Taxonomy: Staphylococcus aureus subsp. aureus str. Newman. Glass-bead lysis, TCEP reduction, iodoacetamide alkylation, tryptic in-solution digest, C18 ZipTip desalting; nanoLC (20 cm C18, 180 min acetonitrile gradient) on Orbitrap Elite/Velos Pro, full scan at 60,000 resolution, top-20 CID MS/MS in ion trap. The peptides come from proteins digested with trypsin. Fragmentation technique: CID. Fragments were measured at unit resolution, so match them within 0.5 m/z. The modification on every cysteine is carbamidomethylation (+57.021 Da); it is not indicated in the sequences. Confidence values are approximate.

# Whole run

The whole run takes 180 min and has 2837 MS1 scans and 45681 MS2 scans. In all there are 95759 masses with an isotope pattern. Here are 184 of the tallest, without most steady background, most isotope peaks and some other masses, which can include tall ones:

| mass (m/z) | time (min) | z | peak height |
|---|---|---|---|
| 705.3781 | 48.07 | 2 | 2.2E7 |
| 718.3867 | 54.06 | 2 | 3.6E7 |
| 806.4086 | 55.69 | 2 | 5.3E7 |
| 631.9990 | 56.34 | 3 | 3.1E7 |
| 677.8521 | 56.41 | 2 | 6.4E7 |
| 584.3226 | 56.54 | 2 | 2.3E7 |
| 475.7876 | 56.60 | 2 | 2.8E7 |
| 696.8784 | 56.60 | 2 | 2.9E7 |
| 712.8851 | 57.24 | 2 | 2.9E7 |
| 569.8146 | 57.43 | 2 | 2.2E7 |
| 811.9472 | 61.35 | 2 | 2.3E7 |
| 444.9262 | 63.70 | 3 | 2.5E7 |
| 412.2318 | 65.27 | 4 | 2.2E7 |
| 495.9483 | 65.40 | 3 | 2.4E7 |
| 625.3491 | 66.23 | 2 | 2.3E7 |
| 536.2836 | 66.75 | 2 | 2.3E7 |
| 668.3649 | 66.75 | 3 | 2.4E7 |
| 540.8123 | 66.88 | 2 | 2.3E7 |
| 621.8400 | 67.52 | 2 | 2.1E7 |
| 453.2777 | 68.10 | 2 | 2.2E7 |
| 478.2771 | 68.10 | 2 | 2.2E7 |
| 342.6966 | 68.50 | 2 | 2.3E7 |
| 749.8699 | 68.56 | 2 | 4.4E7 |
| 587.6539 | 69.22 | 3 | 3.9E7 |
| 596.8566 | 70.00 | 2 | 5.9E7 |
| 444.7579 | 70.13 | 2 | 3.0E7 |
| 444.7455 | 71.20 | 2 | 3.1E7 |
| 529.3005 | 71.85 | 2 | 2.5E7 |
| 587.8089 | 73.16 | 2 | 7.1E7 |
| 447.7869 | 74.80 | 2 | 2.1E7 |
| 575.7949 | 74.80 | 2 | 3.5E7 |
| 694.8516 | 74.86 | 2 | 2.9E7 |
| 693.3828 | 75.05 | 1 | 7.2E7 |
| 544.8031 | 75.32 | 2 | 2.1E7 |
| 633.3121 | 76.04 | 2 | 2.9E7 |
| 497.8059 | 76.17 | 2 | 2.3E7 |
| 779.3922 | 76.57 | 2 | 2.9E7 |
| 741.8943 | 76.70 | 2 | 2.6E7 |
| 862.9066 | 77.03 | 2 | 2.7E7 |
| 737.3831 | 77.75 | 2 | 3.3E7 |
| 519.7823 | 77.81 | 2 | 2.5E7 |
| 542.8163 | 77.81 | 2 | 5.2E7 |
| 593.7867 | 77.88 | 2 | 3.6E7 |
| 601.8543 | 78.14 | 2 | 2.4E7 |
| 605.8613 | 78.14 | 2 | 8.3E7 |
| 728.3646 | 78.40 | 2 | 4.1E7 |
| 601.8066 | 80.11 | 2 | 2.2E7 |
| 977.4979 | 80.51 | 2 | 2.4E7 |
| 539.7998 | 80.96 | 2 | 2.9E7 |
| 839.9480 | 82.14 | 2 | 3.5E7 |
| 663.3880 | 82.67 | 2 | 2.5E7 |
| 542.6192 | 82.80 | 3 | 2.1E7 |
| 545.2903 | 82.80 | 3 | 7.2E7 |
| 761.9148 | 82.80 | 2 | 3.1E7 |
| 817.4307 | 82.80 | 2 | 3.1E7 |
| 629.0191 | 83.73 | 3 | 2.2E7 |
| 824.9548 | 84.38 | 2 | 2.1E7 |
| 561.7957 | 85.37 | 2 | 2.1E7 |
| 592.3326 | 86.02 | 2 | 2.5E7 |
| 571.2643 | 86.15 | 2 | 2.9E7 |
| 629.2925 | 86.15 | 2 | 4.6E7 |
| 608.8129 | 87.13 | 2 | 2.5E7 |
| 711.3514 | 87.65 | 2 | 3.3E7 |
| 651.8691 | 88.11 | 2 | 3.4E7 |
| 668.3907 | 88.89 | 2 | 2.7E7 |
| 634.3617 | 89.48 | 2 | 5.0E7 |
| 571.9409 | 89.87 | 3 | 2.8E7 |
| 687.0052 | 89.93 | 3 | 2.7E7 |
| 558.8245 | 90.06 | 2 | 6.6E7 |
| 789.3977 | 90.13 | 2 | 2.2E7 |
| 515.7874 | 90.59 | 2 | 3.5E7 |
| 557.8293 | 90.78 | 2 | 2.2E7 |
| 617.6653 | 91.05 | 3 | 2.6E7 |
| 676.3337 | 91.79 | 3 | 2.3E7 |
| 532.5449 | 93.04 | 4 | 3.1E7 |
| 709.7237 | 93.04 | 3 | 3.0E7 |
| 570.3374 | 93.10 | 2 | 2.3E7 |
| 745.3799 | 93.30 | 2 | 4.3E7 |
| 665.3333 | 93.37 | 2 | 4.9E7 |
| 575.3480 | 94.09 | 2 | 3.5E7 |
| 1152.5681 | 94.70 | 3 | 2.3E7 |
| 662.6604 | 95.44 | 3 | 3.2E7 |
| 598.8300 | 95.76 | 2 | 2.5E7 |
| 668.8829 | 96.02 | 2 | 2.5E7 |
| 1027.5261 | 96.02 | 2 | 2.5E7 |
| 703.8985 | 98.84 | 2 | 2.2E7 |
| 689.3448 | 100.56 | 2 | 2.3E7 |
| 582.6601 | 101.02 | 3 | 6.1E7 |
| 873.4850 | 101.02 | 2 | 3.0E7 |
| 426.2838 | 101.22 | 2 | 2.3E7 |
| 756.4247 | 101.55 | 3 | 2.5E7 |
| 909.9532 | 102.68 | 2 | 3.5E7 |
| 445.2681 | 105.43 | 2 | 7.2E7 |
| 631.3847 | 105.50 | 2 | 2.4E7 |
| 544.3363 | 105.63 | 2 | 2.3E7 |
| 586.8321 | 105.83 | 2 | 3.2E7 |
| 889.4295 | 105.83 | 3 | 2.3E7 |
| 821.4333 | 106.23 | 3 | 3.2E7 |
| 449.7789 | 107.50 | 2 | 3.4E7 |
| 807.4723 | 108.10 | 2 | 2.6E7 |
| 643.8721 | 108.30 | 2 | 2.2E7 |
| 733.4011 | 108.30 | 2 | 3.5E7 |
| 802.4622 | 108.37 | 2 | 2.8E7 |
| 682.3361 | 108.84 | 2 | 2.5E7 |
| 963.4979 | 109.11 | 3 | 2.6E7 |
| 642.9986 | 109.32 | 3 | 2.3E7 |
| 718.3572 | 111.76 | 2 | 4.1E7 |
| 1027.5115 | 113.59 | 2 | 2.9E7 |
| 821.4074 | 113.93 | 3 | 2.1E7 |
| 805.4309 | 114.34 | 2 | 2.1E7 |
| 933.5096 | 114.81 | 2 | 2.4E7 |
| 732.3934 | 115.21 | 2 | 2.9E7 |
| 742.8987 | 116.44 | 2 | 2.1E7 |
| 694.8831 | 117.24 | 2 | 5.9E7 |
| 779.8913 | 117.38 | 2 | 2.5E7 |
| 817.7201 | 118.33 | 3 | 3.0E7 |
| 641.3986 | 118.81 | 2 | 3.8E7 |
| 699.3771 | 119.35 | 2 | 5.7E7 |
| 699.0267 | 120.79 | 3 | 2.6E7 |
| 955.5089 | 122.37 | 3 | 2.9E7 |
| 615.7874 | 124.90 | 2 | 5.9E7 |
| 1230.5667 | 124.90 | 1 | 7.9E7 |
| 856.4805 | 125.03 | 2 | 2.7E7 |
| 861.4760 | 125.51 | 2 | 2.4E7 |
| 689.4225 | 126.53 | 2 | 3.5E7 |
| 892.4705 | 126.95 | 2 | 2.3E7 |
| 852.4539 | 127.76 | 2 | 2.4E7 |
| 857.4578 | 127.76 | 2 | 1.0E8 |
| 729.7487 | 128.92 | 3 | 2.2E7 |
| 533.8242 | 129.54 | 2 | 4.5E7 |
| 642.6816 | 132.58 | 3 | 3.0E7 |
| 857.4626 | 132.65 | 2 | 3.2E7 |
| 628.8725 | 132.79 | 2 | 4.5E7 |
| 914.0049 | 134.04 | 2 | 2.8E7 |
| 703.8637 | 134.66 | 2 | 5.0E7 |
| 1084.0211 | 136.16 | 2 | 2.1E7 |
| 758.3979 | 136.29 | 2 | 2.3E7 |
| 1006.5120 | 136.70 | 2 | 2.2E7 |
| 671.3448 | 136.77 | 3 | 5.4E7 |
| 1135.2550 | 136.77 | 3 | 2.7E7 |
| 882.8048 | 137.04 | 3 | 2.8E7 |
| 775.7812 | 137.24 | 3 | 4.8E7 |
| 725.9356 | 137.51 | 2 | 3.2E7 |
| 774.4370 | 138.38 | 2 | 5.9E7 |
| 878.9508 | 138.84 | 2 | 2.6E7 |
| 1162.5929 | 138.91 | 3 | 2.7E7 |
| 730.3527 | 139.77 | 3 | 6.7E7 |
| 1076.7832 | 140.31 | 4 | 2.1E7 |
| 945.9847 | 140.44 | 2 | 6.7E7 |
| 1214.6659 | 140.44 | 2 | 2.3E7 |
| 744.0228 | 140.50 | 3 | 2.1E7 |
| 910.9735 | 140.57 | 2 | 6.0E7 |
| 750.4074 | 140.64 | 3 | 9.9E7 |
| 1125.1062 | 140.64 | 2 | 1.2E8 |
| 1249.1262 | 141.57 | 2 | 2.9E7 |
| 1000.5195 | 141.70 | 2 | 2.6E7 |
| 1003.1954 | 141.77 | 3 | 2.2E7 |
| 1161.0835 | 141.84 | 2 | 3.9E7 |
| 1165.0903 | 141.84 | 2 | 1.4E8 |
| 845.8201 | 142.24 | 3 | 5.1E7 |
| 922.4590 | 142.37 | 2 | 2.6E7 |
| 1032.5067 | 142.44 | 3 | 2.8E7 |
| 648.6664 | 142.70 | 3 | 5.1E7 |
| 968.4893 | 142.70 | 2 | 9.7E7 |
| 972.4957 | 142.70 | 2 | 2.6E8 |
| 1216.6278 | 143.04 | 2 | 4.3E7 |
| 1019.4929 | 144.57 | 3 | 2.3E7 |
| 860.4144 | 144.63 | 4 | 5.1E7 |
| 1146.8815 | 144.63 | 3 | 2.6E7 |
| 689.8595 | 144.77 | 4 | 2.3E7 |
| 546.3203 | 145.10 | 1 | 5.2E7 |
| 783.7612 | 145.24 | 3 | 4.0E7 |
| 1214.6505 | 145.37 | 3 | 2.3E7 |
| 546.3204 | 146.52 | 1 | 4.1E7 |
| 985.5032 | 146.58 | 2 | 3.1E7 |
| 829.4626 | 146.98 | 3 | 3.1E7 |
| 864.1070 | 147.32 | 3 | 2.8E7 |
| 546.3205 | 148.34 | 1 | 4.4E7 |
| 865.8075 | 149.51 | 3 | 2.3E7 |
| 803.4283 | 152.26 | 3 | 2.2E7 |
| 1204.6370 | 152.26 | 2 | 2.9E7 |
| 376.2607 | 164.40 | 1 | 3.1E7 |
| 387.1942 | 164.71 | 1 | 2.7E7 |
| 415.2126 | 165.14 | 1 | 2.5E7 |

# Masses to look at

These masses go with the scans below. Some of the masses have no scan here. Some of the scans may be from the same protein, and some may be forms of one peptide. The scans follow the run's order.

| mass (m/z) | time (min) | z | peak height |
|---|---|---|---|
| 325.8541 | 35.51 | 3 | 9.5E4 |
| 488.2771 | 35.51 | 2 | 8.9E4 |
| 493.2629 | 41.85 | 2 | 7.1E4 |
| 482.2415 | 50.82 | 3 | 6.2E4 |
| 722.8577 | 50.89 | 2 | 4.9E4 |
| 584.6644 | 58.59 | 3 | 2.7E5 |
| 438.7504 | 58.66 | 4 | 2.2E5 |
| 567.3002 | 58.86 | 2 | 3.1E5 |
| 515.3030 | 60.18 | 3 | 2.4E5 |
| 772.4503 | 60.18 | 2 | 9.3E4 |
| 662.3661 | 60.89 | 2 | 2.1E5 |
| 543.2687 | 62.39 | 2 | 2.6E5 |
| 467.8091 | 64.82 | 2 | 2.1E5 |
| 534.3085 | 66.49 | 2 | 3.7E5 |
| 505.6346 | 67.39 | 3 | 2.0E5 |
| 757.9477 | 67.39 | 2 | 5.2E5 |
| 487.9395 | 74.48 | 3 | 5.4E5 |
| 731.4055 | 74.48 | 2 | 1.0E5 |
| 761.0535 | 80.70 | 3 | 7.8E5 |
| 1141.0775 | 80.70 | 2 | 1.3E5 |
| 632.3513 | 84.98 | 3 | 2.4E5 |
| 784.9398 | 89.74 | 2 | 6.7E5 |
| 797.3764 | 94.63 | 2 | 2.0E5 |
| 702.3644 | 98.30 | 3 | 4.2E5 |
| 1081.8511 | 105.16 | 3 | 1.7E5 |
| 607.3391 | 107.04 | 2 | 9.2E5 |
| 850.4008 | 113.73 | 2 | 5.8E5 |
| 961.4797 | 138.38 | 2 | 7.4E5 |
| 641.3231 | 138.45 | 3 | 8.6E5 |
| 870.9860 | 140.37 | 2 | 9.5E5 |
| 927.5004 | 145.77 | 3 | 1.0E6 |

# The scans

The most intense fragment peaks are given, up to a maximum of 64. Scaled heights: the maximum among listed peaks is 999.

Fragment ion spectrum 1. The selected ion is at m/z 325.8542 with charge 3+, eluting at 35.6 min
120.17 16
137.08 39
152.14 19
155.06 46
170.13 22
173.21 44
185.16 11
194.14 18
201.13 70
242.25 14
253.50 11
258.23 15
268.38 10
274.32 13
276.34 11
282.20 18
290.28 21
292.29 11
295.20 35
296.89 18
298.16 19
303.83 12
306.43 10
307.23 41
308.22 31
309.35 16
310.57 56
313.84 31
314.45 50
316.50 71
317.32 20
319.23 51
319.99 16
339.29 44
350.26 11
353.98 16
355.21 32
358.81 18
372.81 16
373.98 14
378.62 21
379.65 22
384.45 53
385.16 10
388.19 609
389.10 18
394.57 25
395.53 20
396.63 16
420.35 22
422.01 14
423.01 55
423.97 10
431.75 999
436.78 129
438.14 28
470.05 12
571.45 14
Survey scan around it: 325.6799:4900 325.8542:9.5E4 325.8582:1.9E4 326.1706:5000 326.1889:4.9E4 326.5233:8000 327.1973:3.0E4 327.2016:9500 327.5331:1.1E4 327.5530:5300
Best hit: ISWNK[Label:13C(6)15N(2)]PGR[Label:13C(6)15N(4)] (0.98)
From: Methionyl-tRNA formyltransferase (fmt, A6QGB6)
Ions assigned: 173.21 is a2, 201.13 is b2, 295.20 is y5^2, 319.23 is b5^2, 339.29 is y3, 388.19 is y6^2, 431.75 is y7^2

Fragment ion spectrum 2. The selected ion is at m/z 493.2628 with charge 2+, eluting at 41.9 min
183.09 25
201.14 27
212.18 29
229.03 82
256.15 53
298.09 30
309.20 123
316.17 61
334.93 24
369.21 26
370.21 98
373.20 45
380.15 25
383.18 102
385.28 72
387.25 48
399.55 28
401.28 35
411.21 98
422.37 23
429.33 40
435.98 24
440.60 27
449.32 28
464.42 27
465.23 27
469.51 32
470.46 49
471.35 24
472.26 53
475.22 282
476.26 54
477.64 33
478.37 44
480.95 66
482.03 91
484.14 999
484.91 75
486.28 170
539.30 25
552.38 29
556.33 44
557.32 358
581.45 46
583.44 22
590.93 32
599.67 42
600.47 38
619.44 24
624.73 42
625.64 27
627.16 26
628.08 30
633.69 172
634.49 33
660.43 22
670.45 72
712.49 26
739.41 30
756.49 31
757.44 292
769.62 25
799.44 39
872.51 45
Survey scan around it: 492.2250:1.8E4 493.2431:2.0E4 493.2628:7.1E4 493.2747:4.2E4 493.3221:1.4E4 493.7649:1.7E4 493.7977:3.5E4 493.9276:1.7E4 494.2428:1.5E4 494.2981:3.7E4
Best hit: IDSLATEAR[Label:13C(6)15N(4)] (0.99)
From: tRNA uridine 5-carboxymethylaminomethyl modification enzyme MnmG (mnmG, A6QKK1)
Ions assigned: 201.14 is a2, 229.03 is b2, 256.15 is y2, 298.09 is b3-H2O, 316.17 is b3, 370.21 is y7-H2O^2, 385.28 is y3, 411.21 is b4-H2O, 429.33 is b4, 484.14 is prec-H2O^2, 486.28 is y4, 539.30 is y5-H2O, 557.32 is y5, 670.45 is y6, 739.41 is y7-H2O, 757.44 is y7, 872.51 is y8

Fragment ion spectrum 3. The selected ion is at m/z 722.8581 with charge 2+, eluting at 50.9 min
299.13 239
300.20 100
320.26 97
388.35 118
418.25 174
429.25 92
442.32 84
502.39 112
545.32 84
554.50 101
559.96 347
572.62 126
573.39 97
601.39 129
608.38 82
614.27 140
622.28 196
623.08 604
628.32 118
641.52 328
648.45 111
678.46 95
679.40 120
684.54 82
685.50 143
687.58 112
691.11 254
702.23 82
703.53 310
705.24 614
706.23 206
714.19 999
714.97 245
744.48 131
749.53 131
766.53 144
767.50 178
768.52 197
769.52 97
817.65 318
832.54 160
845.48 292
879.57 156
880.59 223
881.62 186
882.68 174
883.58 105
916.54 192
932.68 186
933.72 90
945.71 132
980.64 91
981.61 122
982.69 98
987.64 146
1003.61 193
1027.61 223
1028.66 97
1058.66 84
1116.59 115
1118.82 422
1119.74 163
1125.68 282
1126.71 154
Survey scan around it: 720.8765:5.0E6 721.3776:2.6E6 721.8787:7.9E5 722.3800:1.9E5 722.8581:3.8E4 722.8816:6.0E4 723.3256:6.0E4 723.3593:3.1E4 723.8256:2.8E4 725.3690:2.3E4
Best hit: YYDADNPAFK[Label:13C(6)15N(2)]PK[Label:13C(6)15N(2)] (0.99)
From: Fructose-1,6-bisphosphatase class 3 (fbp, A6QK04)
Ions assigned: 388.35 is y3, 442.32 is b3, 502.39 is y9^2, 559.96 is y10^2, 628.32 is b5, 641.52 is y11^2, 703.53 is y6, 714.19 is prec-H2O^2, 817.65 is y7, 932.68 is y8, 933.72 is y8 M+1, 1003.61 is y9, 1118.82 is y10, 1119.74 is y10 M+1

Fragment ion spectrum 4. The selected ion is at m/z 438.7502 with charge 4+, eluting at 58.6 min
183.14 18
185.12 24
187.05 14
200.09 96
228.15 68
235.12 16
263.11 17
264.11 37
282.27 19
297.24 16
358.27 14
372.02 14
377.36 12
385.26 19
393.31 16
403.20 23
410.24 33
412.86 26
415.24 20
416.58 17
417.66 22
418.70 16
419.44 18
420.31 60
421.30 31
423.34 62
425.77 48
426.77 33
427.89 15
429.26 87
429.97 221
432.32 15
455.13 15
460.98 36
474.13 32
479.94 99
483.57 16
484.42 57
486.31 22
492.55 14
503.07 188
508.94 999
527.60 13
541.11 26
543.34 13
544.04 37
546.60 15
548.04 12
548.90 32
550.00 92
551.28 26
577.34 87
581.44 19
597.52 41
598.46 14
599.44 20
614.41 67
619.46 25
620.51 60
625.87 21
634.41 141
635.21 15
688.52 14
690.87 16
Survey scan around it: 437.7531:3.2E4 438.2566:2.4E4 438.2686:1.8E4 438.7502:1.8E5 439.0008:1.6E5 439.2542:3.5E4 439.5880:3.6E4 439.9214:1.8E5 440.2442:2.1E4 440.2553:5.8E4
Best hit: NLSGINGEIR[Label:13C(6)15N(4)]PGIVHR[Label:13C(6)15N(4)] (0.99)
From: Pseudouridine synthase (NWMN_1108, A0A0H3K874)
Ions assigned: 185.12 is y1, 200.09 is a2, 228.15 is b2, 403.20 is y3-H2O, 479.94 is y13^3, 484.42 is y8^2, 503.07 is y14-H2O^3, 508.94 is y14^3, 548.90 is y9^2, 577.34 is y10^2, 599.44 is b6, 634.41 is y11^2

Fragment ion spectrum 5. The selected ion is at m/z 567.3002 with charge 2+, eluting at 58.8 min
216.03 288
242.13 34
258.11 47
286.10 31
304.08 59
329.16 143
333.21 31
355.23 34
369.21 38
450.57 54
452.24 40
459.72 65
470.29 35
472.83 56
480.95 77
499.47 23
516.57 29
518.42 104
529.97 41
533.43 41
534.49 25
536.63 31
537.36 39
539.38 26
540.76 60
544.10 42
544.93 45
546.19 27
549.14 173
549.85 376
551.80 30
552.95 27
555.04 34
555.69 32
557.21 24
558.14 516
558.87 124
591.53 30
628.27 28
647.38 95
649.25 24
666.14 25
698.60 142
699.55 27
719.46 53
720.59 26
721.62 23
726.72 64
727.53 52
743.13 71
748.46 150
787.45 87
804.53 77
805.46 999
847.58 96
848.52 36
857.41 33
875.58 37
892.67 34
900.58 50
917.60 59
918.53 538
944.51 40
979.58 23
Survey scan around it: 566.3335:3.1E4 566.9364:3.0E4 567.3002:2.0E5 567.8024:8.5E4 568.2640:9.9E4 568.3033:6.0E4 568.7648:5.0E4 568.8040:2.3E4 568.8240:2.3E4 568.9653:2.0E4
Best hit: TNIGTEYLSK[Label:13C(6)15N(2)] (0.99)
From: tRNA uridine 5-carboxymethylaminomethyl modification enzyme MnmG (mnmG, A6QKK1)
Ions assigned: 216.03 is b2, 242.13 is y2, 329.16 is b3, 355.23 is y3, 369.21 is b4-NH3, 470.29 is b5-NH3, 518.42 is y4, 558.14 is prec-H2O^2, 647.38 is y5, 748.46 is y6, 787.45 is y7-H2O, 805.46 is y7, 900.58 is y8-H2O, 918.53 is y8, 979.58 is b9

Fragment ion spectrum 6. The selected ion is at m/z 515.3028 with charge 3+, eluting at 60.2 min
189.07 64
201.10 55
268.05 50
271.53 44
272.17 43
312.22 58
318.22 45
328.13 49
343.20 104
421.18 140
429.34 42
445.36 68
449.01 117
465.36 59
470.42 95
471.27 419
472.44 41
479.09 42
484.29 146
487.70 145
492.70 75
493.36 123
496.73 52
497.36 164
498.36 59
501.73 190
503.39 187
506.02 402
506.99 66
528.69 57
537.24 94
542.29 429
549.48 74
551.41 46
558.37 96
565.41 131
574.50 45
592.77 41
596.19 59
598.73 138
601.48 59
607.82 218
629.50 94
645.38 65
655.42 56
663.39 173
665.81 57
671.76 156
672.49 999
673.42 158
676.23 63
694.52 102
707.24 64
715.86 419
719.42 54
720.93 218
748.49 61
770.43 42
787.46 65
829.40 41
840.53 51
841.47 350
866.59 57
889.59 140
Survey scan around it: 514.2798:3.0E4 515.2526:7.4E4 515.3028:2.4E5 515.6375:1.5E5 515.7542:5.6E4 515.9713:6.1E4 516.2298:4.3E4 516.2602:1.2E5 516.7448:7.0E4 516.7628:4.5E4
Best hit: LSEVK[Label:13C(6)15N(2)]PLNIAQASR[Label:13C(6)15N(4)] (0.99)
From: tRNA uridine 5-carboxymethylaminomethyl modification enzyme MnmG (mnmG, A6QKK1)
Ions assigned: 201.10 is b2, 272.17 is y2, 312.22 is b3-H2O, 343.20 is y3, 429.34 is b4, 445.36 is b8^2, 471.27 is y4, 472.44 is y4 M+1, 501.73 is b9^2, 537.24 is b10^2, 542.29 is y5, 558.37 is y10^2, 565.41 is b5, 601.48 is b11^2, 607.82 is y11^2, 645.38 is b6-NH3, 655.42 is y6, 663.39 is y12-H2O^2, 672.49 is y12^2, 715.86 is y13^2, 889.59 is b8

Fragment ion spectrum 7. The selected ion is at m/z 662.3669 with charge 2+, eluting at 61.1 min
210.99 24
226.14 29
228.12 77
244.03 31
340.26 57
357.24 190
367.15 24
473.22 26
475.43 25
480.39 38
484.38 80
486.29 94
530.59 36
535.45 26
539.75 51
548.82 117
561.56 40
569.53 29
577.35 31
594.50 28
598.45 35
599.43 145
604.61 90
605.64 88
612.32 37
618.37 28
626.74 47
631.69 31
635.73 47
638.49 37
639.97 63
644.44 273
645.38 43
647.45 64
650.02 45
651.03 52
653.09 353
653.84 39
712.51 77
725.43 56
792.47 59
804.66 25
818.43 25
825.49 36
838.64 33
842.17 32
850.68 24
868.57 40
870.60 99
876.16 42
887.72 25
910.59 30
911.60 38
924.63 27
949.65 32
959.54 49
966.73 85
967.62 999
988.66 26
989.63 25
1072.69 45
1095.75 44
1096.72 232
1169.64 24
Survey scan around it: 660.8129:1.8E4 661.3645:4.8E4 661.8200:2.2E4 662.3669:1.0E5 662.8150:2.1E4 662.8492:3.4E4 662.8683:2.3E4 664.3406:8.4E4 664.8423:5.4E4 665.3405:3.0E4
Best hit: INEPGTIIETTK[Label:13C(6)15N(2)] (0.99)
From: Methionyl-tRNA formyltransferase (fmt, A6QGB6)
Ions assigned: 228.12 is b2, 357.24 is b3 or y3, 484.38 is y9^2, 486.29 is y4, 548.82 is y10^2, 599.43 is y5, 612.32 is b6, 653.09 is prec-H2O^2, 712.51 is y6, 725.43 is b7, 838.64 is b8, 870.60 is y8, 967.62 is y9, 1096.72 is y10, 1169.64 is b11

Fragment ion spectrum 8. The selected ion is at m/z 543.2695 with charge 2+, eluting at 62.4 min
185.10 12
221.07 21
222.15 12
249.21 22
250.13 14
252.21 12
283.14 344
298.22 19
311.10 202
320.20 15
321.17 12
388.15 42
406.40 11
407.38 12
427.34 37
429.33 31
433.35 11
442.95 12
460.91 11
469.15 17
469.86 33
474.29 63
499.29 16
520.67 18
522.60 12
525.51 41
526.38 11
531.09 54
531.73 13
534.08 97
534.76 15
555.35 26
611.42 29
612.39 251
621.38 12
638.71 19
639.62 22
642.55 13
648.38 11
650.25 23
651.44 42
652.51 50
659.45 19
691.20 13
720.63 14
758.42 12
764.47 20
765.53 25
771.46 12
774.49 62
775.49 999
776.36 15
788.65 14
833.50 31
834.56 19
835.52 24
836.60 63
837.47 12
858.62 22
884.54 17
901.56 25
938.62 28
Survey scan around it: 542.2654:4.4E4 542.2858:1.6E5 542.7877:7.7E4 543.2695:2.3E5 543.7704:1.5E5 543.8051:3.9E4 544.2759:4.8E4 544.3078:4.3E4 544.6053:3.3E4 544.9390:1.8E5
Best hit: FYYGQEIR[Label:13C(6)15N(4)] (0.99)
From: Tyrosine-protein phosphatase (GAY51_02805, A0A6B1RLY5)
Ions assigned: 283.14 is a2, 311.10 is b2, 427.34 is y3, 469.86 is y7^2, 474.29 is b3, 534.08 is prec-H2O^2, 555.35 is y4, 612.39 is y5, 775.49 is y6, 776.36 is y6 M+1, 901.56 is b7, 938.62 is y7

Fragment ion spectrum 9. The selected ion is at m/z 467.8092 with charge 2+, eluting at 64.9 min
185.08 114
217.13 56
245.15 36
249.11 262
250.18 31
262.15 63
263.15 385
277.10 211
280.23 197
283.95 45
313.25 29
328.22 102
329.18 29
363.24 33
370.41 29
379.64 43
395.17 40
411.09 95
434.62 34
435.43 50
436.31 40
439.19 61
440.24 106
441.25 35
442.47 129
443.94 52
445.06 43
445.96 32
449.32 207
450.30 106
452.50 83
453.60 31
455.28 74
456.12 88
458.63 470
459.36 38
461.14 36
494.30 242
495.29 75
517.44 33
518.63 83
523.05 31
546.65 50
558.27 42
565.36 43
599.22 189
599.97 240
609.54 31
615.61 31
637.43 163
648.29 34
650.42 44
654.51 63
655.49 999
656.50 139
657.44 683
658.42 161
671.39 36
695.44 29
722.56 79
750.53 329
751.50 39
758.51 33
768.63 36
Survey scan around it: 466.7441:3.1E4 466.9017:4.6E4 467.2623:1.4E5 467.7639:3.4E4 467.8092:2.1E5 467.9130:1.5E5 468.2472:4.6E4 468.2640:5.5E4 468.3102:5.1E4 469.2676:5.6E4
Best hit: LR[Label:13C(6)15N(4)]PFLLR[Label:13C(6)15N(4)] (0.95)
From: Uncharacterized protein (NWMN_0807, A0A0H3K7R0)
Ions assigned: 185.08 is y1, 262.15 is b2-H2O, 263.15 is b2-NH3, 280.23 is b2, 328.22 is y5^2, 458.63 is prec-H2O^2, 637.43 is b5, 655.49 is y5, 656.50 is y5 M+1, 722.56 is a6, 750.53 is b6, 751.50 is b6 M+1

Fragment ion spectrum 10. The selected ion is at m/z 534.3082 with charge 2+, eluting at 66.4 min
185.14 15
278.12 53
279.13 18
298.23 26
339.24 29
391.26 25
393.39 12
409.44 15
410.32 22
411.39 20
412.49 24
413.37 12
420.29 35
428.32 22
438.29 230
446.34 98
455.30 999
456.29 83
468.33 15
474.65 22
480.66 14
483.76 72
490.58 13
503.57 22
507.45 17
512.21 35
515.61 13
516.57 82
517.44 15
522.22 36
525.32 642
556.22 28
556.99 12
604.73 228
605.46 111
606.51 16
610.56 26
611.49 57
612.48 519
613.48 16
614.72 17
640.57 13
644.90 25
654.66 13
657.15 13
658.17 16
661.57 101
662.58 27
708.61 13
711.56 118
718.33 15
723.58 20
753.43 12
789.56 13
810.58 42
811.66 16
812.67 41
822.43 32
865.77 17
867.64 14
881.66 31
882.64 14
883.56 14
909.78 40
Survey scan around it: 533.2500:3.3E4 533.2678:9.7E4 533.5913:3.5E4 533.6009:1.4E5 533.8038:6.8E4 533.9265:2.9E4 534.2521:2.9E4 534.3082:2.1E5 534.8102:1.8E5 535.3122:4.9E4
Best hit: TGPTVSNLLR[Label:13C(6)15N(4)] (0.99)
From: MarR family regulatory protein (NWMN_0326, A0A0H3K662)
Ions assigned: 298.23 is y2, 339.24 is b4-H2O, 428.32 is a5, 438.29 is b5-H2O, 446.34 is y8-H2O^2, 455.30 is y8^2, 612.48 is y5, 613.48 is y5 M+1, 711.56 is y6, 812.67 is y7, 909.78 is y8

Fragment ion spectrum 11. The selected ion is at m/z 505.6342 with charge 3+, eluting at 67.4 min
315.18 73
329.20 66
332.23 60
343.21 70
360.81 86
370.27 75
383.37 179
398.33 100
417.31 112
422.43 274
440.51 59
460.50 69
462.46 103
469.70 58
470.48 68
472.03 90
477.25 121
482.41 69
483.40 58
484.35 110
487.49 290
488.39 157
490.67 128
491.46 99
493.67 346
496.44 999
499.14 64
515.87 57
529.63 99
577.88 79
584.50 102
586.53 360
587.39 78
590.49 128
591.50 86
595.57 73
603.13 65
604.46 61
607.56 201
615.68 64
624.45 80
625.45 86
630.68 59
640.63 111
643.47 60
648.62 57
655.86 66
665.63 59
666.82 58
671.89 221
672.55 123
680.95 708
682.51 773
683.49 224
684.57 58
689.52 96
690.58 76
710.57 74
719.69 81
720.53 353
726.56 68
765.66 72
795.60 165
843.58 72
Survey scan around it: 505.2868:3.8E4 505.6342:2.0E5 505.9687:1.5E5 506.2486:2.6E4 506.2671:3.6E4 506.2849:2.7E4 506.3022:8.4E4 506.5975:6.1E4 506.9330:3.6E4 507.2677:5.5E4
Best hit: K[Label:13C(6)15N(2)]LDAGNIISQQAIK[Label:13C(6)15N(2)] (0.98)
From: Methionyl-tRNA formyltransferase (fmt, A6QGB6)
Ions assigned: 360.81 is b7^2, 398.33 is y7^2, 417.31 is b8^2, 595.57 is y5, 607.56 is b6, 624.45 is b12^2 or y12-H2O^2, 680.95 is b13^2, 682.51 is y6, 683.49 is y6 M+1, 720.53 is b7, 795.60 is y7

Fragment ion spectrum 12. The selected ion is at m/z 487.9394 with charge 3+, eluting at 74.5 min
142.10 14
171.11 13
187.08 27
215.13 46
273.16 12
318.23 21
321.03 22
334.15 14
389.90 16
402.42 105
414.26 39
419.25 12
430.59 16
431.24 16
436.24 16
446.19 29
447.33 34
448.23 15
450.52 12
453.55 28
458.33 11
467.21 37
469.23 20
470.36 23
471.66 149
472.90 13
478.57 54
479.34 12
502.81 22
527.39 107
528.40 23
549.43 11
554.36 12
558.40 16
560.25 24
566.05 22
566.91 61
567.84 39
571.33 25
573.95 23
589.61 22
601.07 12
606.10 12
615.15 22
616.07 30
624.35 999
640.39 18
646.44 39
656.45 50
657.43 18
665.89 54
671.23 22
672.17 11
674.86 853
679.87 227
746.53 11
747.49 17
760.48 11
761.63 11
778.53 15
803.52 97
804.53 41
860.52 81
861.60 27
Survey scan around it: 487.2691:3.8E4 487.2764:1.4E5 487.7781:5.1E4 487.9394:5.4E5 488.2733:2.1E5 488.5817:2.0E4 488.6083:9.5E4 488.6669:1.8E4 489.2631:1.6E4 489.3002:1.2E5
Best hit: ITDQILNDIDR[Label:13C(6)15N(4)]K[Label:13C(6)15N(2)] (0.99)
From: Tyrosine-protein phosphatase (GAY51_02805, A0A6B1RLY5)
Ions assigned: 187.08 is a2, 215.13 is b2, 446.19 is y7^2, 502.81 is y8^2, 566.91 is y9^2, 624.35 is y10^2, 646.44 is y5-H2O, 674.86 is y11^2

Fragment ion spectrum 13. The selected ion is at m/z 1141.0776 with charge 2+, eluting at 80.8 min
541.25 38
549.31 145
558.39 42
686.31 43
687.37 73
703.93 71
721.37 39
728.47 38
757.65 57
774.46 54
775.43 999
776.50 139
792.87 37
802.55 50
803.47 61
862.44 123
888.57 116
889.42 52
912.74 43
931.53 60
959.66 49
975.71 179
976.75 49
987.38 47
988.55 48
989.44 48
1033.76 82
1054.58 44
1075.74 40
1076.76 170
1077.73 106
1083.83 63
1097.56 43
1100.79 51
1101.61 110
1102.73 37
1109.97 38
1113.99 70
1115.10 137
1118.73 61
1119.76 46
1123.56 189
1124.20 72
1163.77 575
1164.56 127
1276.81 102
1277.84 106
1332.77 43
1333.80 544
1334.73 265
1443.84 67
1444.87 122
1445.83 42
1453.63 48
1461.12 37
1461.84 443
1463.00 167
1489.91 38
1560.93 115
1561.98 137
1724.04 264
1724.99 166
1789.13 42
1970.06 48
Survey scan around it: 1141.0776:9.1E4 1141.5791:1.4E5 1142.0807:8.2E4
Best hit: NTNEVYVQGLSTSLPEHVQR[Label:13C(6)15N(4)] (0.99)
From: tRNA uridine 5-carboxymethylaminomethyl modification enzyme MnmG (mnmG, A6QKK1)
Ions assigned: 541.25 is b5-NH3, 549.31 is y4, 558.39 is b5, 721.37 is b6, 775.43 is y6, 776.50 is y6 M+1, 802.55 is b7-H2O, 803.47 is b7-NH3, 862.44 is y15^2, 888.57 is y7, 889.42 is y7 M+1, 931.53 is b8-NH3, 975.71 is y8, 987.38 is b9-H2O, 988.55 is b9-NH3, 1033.76 is y18^2, 1076.76 is y9, 1077.73 is y9 M+1, 1100.79 is b10-H2O, 1101.61 is b10-NH3, 1102.73 is b10-NH3 M+1, 1118.73 is b10, 1119.76 is b10 M+1, 1163.77 is y10, 1276.81 is y11, 1333.80 is y12, 1334.73 is y12 M+1, 1443.84 is y13-H2O, 1444.87 is y13-NH3, 1445.83 is y13-NH3 M+1, 1461.84 is y13, 1463.00 is y13 M+1, 1489.91 is b14-NH3, 1560.93 is y14, 1561.98 is y14 M+1, 1724.04 is y15, 1724.99 is y15 M+1

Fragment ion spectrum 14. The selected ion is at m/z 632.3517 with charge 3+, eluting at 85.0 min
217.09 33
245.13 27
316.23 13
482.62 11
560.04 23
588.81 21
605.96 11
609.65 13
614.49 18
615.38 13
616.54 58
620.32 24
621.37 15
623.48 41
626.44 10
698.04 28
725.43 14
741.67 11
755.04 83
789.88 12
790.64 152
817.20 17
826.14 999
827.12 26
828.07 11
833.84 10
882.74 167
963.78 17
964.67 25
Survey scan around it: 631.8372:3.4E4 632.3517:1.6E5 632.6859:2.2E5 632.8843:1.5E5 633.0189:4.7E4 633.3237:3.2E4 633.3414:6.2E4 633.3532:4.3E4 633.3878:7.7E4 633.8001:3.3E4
Best hit: MLAANYLSGAQNTLVGK[Label:13C(6)15N(2)]K[Label:13C(6)15N(2)] (0.90)
From: Methionyl-tRNA formyltransferase (fmt, A6QGB6)
Ions assigned: 217.09 is a2, 245.13 is b2, 560.04 is y11^2, 588.81 is y17^3, 616.54 is y12^2, 698.04 is y13^2, 755.04 is y14^2, 790.64 is y15^2, 826.14 is y16^2, 882.74 is y17^2

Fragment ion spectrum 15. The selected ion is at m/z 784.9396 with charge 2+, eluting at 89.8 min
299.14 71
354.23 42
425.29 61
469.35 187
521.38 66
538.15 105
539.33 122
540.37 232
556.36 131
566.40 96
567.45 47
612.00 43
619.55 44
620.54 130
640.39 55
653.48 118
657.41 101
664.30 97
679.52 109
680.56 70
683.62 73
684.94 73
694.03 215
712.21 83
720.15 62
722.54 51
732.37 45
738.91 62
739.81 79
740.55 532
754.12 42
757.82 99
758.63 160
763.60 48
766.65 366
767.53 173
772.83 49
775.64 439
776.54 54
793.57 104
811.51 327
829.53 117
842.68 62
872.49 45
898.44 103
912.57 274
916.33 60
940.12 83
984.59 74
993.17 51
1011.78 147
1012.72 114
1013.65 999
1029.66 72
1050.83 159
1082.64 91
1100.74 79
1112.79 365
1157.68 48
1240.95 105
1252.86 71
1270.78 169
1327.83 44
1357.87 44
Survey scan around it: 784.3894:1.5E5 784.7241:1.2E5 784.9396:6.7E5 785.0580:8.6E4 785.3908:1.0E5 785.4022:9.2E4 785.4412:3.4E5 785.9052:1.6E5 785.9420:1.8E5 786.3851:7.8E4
Best hit: GALSQVTTASLAGISGK[Label:13C(6)15N(2)] (0.99)
From: Tyrosine-protein phosphatase (GAY51_02805, A0A6B1RLY5)
Ions assigned: 299.14 is y3, 469.35 is y5, 539.33 is b6-NH3, 540.37 is y6, 556.36 is b6, 640.39 is b7-NH3, 653.48 is y7, 657.41 is b7, 712.21 is y15-H2O^2, 722.54 is y8-H2O, 740.55 is y8, 775.64 is prec-H2O^2, 793.57 is y9-H2O, 811.51 is y9, 829.53 is b9, 898.44 is b10-H2O, 912.57 is y10, 1013.65 is y11, 1029.66 is b11, 1082.64 is b12-H2O, 1100.74 is b12, 1112.79 is y12, 1157.68 is b13, 1240.95 is y13, 1252.86 is b14-H2O, 1270.78 is b14, 1327.83 is y14, 1357.87 is b15

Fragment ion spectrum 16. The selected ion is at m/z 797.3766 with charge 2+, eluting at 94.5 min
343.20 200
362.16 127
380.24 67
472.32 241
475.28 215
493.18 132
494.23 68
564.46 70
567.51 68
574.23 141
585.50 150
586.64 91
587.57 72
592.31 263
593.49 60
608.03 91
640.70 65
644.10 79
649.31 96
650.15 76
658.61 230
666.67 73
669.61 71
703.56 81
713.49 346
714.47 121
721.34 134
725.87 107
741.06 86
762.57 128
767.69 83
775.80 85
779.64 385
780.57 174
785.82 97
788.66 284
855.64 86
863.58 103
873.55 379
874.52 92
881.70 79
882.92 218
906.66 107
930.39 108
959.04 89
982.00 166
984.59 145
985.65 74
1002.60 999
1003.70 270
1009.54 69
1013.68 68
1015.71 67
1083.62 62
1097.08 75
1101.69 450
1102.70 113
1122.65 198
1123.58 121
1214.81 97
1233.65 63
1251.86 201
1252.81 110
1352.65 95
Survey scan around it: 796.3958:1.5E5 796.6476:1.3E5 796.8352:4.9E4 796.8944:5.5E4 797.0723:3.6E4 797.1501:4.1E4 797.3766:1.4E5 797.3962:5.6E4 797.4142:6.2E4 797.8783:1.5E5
Best hit: DYTLVECQLETGR[Label:13C(6)15N(4)] (0.99)
From: Pseudouridine synthase (NWMN_1108, A0A0H3K874)
Ions assigned: 343.20 is y3, 362.16 is b3-H2O, 380.24 is b3, 472.32 is y4, 475.28 is b4-H2O, 564.46 is a5, 567.51 is y5-H2O, 574.23 is b5-H2O, 585.50 is y5, 592.31 is b5, 593.49 is b5 M+1, 608.03 is y10^2, 658.61 is y11^2, 703.56 is b6-H2O, 713.49 is y6, 714.47 is y6 M+1, 721.34 is b6, 788.66 is prec-H2O^2, 863.58 is b7-H2O, 873.55 is y7, 874.52 is y7 M+1, 881.70 is b7, 984.59 is y8-H2O, 1002.60 is y8, 1003.70 is y8 M+1, 1009.54 is b8, 1083.62 is y9-H2O, 1101.69 is y9, 1102.70 is y9 M+1, 1122.65 is b9, 1123.58 is b9 M+1, 1214.81 is y10, 1233.65 is b10-H2O, 1251.86 is b10, 1252.81 is b10 M+1, 1352.65 is b11

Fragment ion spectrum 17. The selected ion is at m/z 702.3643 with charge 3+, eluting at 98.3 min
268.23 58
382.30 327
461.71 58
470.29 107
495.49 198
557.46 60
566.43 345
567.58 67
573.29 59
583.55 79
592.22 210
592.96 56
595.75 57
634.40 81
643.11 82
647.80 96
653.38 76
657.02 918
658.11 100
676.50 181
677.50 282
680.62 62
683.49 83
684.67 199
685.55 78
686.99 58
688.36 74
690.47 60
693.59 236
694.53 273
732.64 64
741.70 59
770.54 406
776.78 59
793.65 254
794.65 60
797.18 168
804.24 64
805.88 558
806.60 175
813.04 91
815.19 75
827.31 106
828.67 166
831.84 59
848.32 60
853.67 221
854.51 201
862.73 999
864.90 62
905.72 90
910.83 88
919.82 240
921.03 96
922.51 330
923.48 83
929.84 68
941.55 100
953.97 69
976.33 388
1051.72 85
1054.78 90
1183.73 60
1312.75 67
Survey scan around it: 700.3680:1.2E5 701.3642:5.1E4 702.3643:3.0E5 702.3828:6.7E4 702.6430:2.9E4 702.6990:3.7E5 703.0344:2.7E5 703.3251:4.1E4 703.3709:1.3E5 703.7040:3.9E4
Best hit: SCLNHIESLEEVQALNLK[Label:13C(6)15N(2)] (0.99)
From: Tyrosine-protein phosphatase (GAY51_02805, A0A6B1RLY5)
Ions assigned: 268.23 is y2, 382.30 is y3, 495.49 is y4, 566.43 is y5, 567.58 is y5 M+1, 592.22 is b10^2, 647.80 is b11-H2O^2, 657.02 is b11^2, 676.50 is y6-H2O, 677.50 is y6-NH3, 694.53 is y6, 770.54 is b13^2, 793.65 is y7, 794.65 is y7 M+1, 797.18 is b14-H2O^2, 805.88 is b14^2, 853.67 is b15-H2O^2, 862.73 is b15^2, 919.82 is b16^2, 922.51 is y8, 929.84 is y16^2, 941.55 is b8, 976.33 is b17^2, 1051.72 is y9, 1183.73 is b10, 1312.75 is b11

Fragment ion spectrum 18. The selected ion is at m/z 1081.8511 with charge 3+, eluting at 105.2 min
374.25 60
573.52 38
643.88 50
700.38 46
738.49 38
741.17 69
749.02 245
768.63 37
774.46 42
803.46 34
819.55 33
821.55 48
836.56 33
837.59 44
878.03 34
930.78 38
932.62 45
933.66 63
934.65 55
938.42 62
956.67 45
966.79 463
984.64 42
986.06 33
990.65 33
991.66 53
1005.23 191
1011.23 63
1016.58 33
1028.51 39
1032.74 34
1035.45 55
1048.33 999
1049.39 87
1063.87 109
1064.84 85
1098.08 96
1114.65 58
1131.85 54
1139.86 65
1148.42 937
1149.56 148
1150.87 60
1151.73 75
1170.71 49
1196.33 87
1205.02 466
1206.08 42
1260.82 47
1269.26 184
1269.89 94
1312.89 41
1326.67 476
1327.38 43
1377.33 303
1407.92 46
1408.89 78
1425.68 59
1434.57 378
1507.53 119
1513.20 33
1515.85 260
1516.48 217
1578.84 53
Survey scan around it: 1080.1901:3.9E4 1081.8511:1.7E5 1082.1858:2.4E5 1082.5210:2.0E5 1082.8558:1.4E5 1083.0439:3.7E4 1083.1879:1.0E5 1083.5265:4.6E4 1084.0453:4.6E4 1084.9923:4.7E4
Best hit: VNYDTNEITVYGNTYPLK[Label:13C(6)15N(2)]DTCFQTVNR[Label:13C(6)15N(4)] (0.99)
From: Fructose-1,6-bisphosphatase class 3 (fbp, A6QK04)
Ions assigned: 643.88 is y10^2, 700.38 is y11^2, 749.02 is y12^2, 774.46 is y6, 966.79 is y16^2, 1005.23 is y25-H2O^3 or y25-NH3^3, 1035.45 is y8, 1048.33 is y17^2, 1148.42 is y19^2, 1205.02 is y20^2, 1269.26 is y21^2, 1434.57 is y24^2, 1507.53 is y25-NH3^2, 1515.85 is y25^2

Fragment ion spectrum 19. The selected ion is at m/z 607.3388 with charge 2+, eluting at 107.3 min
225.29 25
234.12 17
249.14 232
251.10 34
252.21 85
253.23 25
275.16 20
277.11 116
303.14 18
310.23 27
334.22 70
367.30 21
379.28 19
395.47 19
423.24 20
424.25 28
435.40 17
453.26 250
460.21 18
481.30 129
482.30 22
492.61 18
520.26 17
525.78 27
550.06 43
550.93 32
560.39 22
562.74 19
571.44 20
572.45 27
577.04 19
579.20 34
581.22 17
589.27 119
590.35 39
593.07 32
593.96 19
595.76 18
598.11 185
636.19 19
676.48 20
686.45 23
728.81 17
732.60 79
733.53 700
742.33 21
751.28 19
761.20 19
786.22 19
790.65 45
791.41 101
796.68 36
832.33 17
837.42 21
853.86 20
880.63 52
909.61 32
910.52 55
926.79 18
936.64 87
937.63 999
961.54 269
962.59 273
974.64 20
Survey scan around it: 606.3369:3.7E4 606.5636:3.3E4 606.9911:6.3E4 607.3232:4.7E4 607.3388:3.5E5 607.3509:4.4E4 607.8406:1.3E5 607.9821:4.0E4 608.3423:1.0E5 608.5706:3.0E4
Best hit: YIGFPLVGDPK[Label:13C(6)15N(2)] (0.99)
From: Pseudouridine synthase (NWMN_1108, A0A0H3K874)
Ions assigned: 249.14 is a2, 252.21 is y2, 277.11 is b2, 334.22 is b3, 367.30 is y3, 424.25 is y4, 453.26 is a4, 481.30 is b4, 482.30 is b4 M+1, 560.39 is b5-H2O, 733.53 is y7, 790.65 is b7, 880.63 is y8, 937.63 is y9, 962.59 is b9

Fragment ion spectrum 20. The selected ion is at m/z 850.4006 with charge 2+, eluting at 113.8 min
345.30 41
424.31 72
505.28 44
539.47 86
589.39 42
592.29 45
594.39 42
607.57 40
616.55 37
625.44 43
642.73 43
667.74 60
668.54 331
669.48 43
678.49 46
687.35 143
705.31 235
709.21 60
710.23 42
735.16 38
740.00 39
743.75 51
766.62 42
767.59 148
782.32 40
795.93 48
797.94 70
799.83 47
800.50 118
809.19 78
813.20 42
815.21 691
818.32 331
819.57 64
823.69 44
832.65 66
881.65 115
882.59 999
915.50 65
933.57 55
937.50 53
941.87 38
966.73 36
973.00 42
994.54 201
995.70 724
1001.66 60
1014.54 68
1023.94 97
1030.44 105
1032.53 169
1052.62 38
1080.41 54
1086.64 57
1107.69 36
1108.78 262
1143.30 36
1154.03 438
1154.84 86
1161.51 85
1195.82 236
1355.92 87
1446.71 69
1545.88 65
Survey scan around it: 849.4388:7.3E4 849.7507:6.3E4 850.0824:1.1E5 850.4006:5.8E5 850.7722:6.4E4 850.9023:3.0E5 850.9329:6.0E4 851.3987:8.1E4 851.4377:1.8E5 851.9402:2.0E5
Best hit: DGGDCSLIDVEDGIVK[Label:13C(6)15N(2)] (0.99)
From: Uncharacterized protein (NWMN_0807, A0A0H3K7R0)
Ions assigned: 345.30 is b4, 424.31 is y4, 505.28 is b5, 539.47 is y5, 592.29 is b6, 668.54 is y6, 669.48 is y6 M+1, 678.49 is y12^2, 687.35 is b7-H2O, 705.31 is b7, 767.59 is y7, 800.50 is b8-H2O, 818.32 is b8, 882.59 is y8, 915.50 is b9-H2O, 933.57 is b9, 995.70 is y9, 1014.54 is b10-H2O, 1032.53 is b10, 1108.78 is y10, 1161.51 is b11, 1195.82 is y11, 1355.92 is y12, 1446.71 is b14, 1545.88 is b15

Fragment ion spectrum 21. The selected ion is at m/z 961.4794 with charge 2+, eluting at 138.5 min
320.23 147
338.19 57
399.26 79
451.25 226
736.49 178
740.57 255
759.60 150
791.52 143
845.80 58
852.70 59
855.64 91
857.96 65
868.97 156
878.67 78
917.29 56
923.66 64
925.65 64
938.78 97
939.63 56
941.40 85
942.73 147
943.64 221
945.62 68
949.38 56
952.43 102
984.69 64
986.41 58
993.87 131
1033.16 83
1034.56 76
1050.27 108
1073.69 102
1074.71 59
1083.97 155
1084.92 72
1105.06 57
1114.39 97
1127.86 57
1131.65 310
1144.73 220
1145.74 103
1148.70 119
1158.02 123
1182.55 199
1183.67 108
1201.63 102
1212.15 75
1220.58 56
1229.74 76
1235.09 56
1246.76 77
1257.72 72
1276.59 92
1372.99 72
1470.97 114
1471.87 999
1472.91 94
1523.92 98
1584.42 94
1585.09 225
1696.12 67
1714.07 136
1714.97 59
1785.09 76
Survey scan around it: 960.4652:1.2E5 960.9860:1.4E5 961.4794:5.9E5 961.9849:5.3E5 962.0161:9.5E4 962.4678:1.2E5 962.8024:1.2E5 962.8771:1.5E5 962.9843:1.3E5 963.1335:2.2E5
Best hit: HAELPQDFEDLLDTIR[Label:13C(6)15N(4)] (0.99)
From: Pseudouridine synthase (NWMN_1108, A0A0H3K874)
Ions assigned: 320.23 is b3-H2O, 338.19 is b3, 399.26 is y3, 451.25 is b4, 736.49 is y12^2, 740.57 is y6, 791.52 is b7, 855.64 is y7, 938.78 is b8, 939.63 is b8 M+1, 952.43 is prec-H2O^2, 984.69 is y8, 1131.65 is y9, 1182.55 is b10, 1183.67 is b10 M+1, 1229.74 is y10-NH3, 1246.76 is y10, 1471.87 is y12, 1472.91 is y12 M+1, 1523.92 is b13, 1585.09 is y13, 1696.12 is y14-H2O, 1714.07 is y14, 1714.97 is y14 M+1, 1785.09 is y15

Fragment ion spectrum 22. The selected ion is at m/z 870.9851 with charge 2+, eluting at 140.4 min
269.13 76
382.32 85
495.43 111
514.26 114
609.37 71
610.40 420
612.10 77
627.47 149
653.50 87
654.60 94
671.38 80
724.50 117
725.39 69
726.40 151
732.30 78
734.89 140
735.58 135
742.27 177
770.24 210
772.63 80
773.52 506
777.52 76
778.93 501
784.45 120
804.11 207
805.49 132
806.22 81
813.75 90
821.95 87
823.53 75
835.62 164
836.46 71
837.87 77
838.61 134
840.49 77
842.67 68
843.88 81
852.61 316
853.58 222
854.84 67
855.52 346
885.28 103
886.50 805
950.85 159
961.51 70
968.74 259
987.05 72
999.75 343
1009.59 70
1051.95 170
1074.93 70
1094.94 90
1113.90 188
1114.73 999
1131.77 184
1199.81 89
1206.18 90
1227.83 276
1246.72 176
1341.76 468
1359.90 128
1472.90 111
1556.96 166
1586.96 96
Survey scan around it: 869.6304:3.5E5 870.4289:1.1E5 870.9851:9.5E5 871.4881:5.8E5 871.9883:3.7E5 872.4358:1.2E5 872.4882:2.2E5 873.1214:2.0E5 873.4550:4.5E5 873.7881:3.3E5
Best hit: AISQNLDILYDLINK[Label:13C(6)15N(2)] (0.99)
From: Tyrosine-protein phosphatase (GAY51_02805, A0A6B1RLY5)
Ions assigned: 269.13 is y2, 382.32 is y3 or b4-H2O, 495.43 is y4, 514.26 is b5, 609.37 is b6-H2O, 610.40 is y5 or b6-NH3, 627.47 is b6, 671.38 is y11^2, 724.50 is b7-H2O, 735.58 is y12^2, 770.24 is y13-H2O^2, 773.52 is y6, 778.93 is y13^2, 835.62 is y14^2, 838.61 is b8-NH3, 855.52 is b8, 886.50 is y7, 968.74 is b9, 999.75 is y8, 1114.73 is y9, 1131.77 is b10, 1227.83 is y10, 1246.72 is b11, 1341.76 is y11, 1359.90 is b12, 1472.90 is b13, 1556.96 is y13, 1586.96 is b14

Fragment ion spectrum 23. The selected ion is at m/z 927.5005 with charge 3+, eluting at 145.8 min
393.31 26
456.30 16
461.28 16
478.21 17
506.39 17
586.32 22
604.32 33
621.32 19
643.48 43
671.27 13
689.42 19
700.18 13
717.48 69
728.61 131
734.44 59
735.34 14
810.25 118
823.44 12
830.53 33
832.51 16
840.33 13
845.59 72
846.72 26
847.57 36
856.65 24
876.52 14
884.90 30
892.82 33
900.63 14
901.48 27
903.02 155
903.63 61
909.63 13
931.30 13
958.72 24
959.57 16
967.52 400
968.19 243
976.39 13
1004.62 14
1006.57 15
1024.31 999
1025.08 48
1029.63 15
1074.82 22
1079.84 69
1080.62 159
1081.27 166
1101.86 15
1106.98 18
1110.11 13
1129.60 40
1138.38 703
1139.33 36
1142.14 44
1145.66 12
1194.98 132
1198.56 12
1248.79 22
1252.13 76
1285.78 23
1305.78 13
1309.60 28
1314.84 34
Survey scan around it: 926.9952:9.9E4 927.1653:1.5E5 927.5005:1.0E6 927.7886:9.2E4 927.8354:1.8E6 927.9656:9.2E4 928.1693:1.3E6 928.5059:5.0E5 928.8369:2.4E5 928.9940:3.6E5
Best hit: YDNLDIIEDAYGINLR[Label:13C(6)15N(4)]PLLTLAEK[Label:13C(6)15N(2)] (0.99)
From: Fructose-1,6-bisphosphatase class 3 (fbp, A6QK04)
Ions assigned: 393.31 is b3, 604.32 is b5-NH3, 643.48 is y11^2, 717.48 is b6-NH3, 728.61 is y13^2, 734.44 is b6, 735.34 is b6 M+1, 810.25 is y14^2, 830.53 is b7-NH3, 845.59 is y15^2, 847.57 is b7, 892.82 is y8, 903.02 is y16^2, 967.52 is y17^2, 1024.31 is y18^2, 1080.62 is y19^2, 1138.38 is y20^2, 1194.98 is y21^2, 1252.13 is y22^2, 1285.78 is y11, 1309.60 is y23^2

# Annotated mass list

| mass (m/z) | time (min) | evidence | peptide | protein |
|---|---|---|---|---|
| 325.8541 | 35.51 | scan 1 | ISWNK[Label:13C(6)15N(2)]PGR[Label:13C(6)15N(4)] | fmt |
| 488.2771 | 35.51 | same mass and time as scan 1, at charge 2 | ISWNK[Label:13C(6)15N(2)]PGR[Label:13C(6)15N(4)] | fmt |
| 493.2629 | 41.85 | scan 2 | IDSLATEAR[Label:13C(6)15N(4)] | mnmG |
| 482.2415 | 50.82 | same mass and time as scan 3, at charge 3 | YYDADNPAFK[Label:13C(6)15N(2)]PK[Label:13C(6)15N(2)] | fbp |
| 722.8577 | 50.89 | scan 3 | YYDADNPAFK[Label:13C(6)15N(2)]PK[Label:13C(6)15N(2)] | fbp |
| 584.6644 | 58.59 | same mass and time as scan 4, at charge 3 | NLSGINGEIR[Label:13C(6)15N(4)]PGIVHR[Label:13C(6)15N(4)] | Pseudouridine synthase (A0A0H3K874) |
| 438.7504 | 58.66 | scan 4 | NLSGINGEIR[Label:13C(6)15N(4)]PGIVHR[Label:13C(6)15N(4)] | Pseudouridine synthase (A0A0H3K874) |
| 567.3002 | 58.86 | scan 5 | TNIGTEYLSK[Label:13C(6)15N(2)] | mnmG |
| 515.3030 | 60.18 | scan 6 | LSEVK[Label:13C(6)15N(2)]PLNIAQASR[Label:13C(6)15N(4)] | mnmG |
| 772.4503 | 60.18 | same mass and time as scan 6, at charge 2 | LSEVK[Label:13C(6)15N(2)]PLNIAQASR[Label:13C(6)15N(4)] | mnmG |
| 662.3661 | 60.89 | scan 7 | INEPGTIIETTK[Label:13C(6)15N(2)] | fmt |
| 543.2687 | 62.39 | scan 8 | FYYGQEIR[Label:13C(6)15N(4)] | Tyrosine-protein phosphatase (A0A6B1RLY5) |
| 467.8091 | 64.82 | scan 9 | LR[Label:13C(6)15N(4)]PFLLR[Label:13C(6)15N(4)] | Uncharacterized protein (A0A0H3K7R0) |
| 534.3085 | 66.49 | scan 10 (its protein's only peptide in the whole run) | TGPTVSNLLR[Label:13C(6)15N(4)] | MarR family regulatory protein (A0A0H3K662) (rests on one peptide) |
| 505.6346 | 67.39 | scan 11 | K[Label:13C(6)15N(2)]LDAGNIISQQAIK[Label:13C(6)15N(2)] | fmt |
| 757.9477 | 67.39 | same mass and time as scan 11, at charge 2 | K[Label:13C(6)15N(2)]LDAGNIISQQAIK[Label:13C(6)15N(2)] | fmt |
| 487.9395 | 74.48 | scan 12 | ITDQILNDIDR[Label:13C(6)15N(4)]K[Label:13C(6)15N(2)] | Tyrosine-protein phosphatase (A0A6B1RLY5) |
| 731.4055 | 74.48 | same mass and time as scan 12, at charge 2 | ITDQILNDIDR[Label:13C(6)15N(4)]K[Label:13C(6)15N(2)] | Tyrosine-protein phosphatase (A0A6B1RLY5) |
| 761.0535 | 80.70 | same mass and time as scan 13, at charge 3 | NTNEVYVQGLSTSLPEHVQR[Label:13C(6)15N(4)] | mnmG |
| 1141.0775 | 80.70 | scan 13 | NTNEVYVQGLSTSLPEHVQR[Label:13C(6)15N(4)] | mnmG |
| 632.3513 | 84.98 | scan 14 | MLAANYLSGAQNTLVGK[Label:13C(6)15N(2)]K[Label:13C(6)15N(2)] | fmt |
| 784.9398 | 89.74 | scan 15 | GALSQVTTASLAGISGK[Label:13C(6)15N(2)] | Tyrosine-protein phosphatase (A0A6B1RLY5) |
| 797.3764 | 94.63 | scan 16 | DYTLVECQLETGR[Label:13C(6)15N(4)] | Pseudouridine synthase (A0A0H3K874) |
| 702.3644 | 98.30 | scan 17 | SCLNHIESLEEVQALNLK[Label:13C(6)15N(2)] | Tyrosine-protein phosphatase (A0A6B1RLY5) |
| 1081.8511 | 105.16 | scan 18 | VNYDTNEITVYGNTYPLK[Label:13C(6)15N(2)]DTCFQTVNR[Label:13C(6)15N(4)] | fbp |
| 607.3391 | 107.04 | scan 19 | YIGFPLVGDPK[Label:13C(6)15N(2)] | Pseudouridine synthase (A0A0H3K874) |
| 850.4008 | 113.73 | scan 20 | DGGDCSLIDVEDGIVK[Label:13C(6)15N(2)] | Uncharacterized protein (A0A0H3K7R0) |
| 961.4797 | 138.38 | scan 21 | HAELPQDFEDLLDTIR[Label:13C(6)15N(4)] | Pseudouridine synthase (A0A0H3K874) |
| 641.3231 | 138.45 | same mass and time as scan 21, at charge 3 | HAELPQDFEDLLDTIR[Label:13C(6)15N(4)] | Pseudouridine synthase (A0A0H3K874) |
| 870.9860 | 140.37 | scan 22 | AISQNLDILYDLINK[Label:13C(6)15N(2)] | Tyrosine-protein phosphatase (A0A6B1RLY5) |
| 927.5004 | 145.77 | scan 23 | YDNLDIIEDAYGINLR[Label:13C(6)15N(4)]PLLTLAEK[Label:13C(6)15N(2)] | fbp |

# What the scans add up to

- Scans 1, 7, 11 and 14: 4 peptides of Methionyl-tRNA formyltransferase (fmt, A6QGB6). These scans cover residues 141-154, 211-218, 255-266 and 292-309 of its 311 residues.
- Scans 2, 5, 6 and 13: 4 peptides of tRNA uridine 5-carboxymethylaminomethyl modification enzyme MnmG (mnmG, A6QKK1). These scans cover residues 138-147, 300-319, 575-583 and 586-599 of its 625 residues.
- Scans 3, 18 and 23: 3 peptides of Fructose-1,6-bisphosphatase class 3 (fbp, A6QK04). These scans cover residues 259-294 and 347-373 of its 654 residues.
- Scans 4, 16, 19 and 21: 4 peptides of Pseudouridine synthase (NWMN_1108, A0A0H3K874). These scans cover residues 122-137, 221-233, 243-253 and 286-301 of its 305 residues.
- Scans 8, 12, 15, 17 and 22: 5 peptides of Tyrosine-protein phosphatase (GAY51_02805, A0A6B1RLY5). These scans cover residues 57-94 and 142-173 of its 254 residues.
- Scans 9 and 20: 2 peptides of Uncharacterized protein (NWMN_0807, A0A0H3K7R0). These scans cover residues 19-41 of its 80 residues.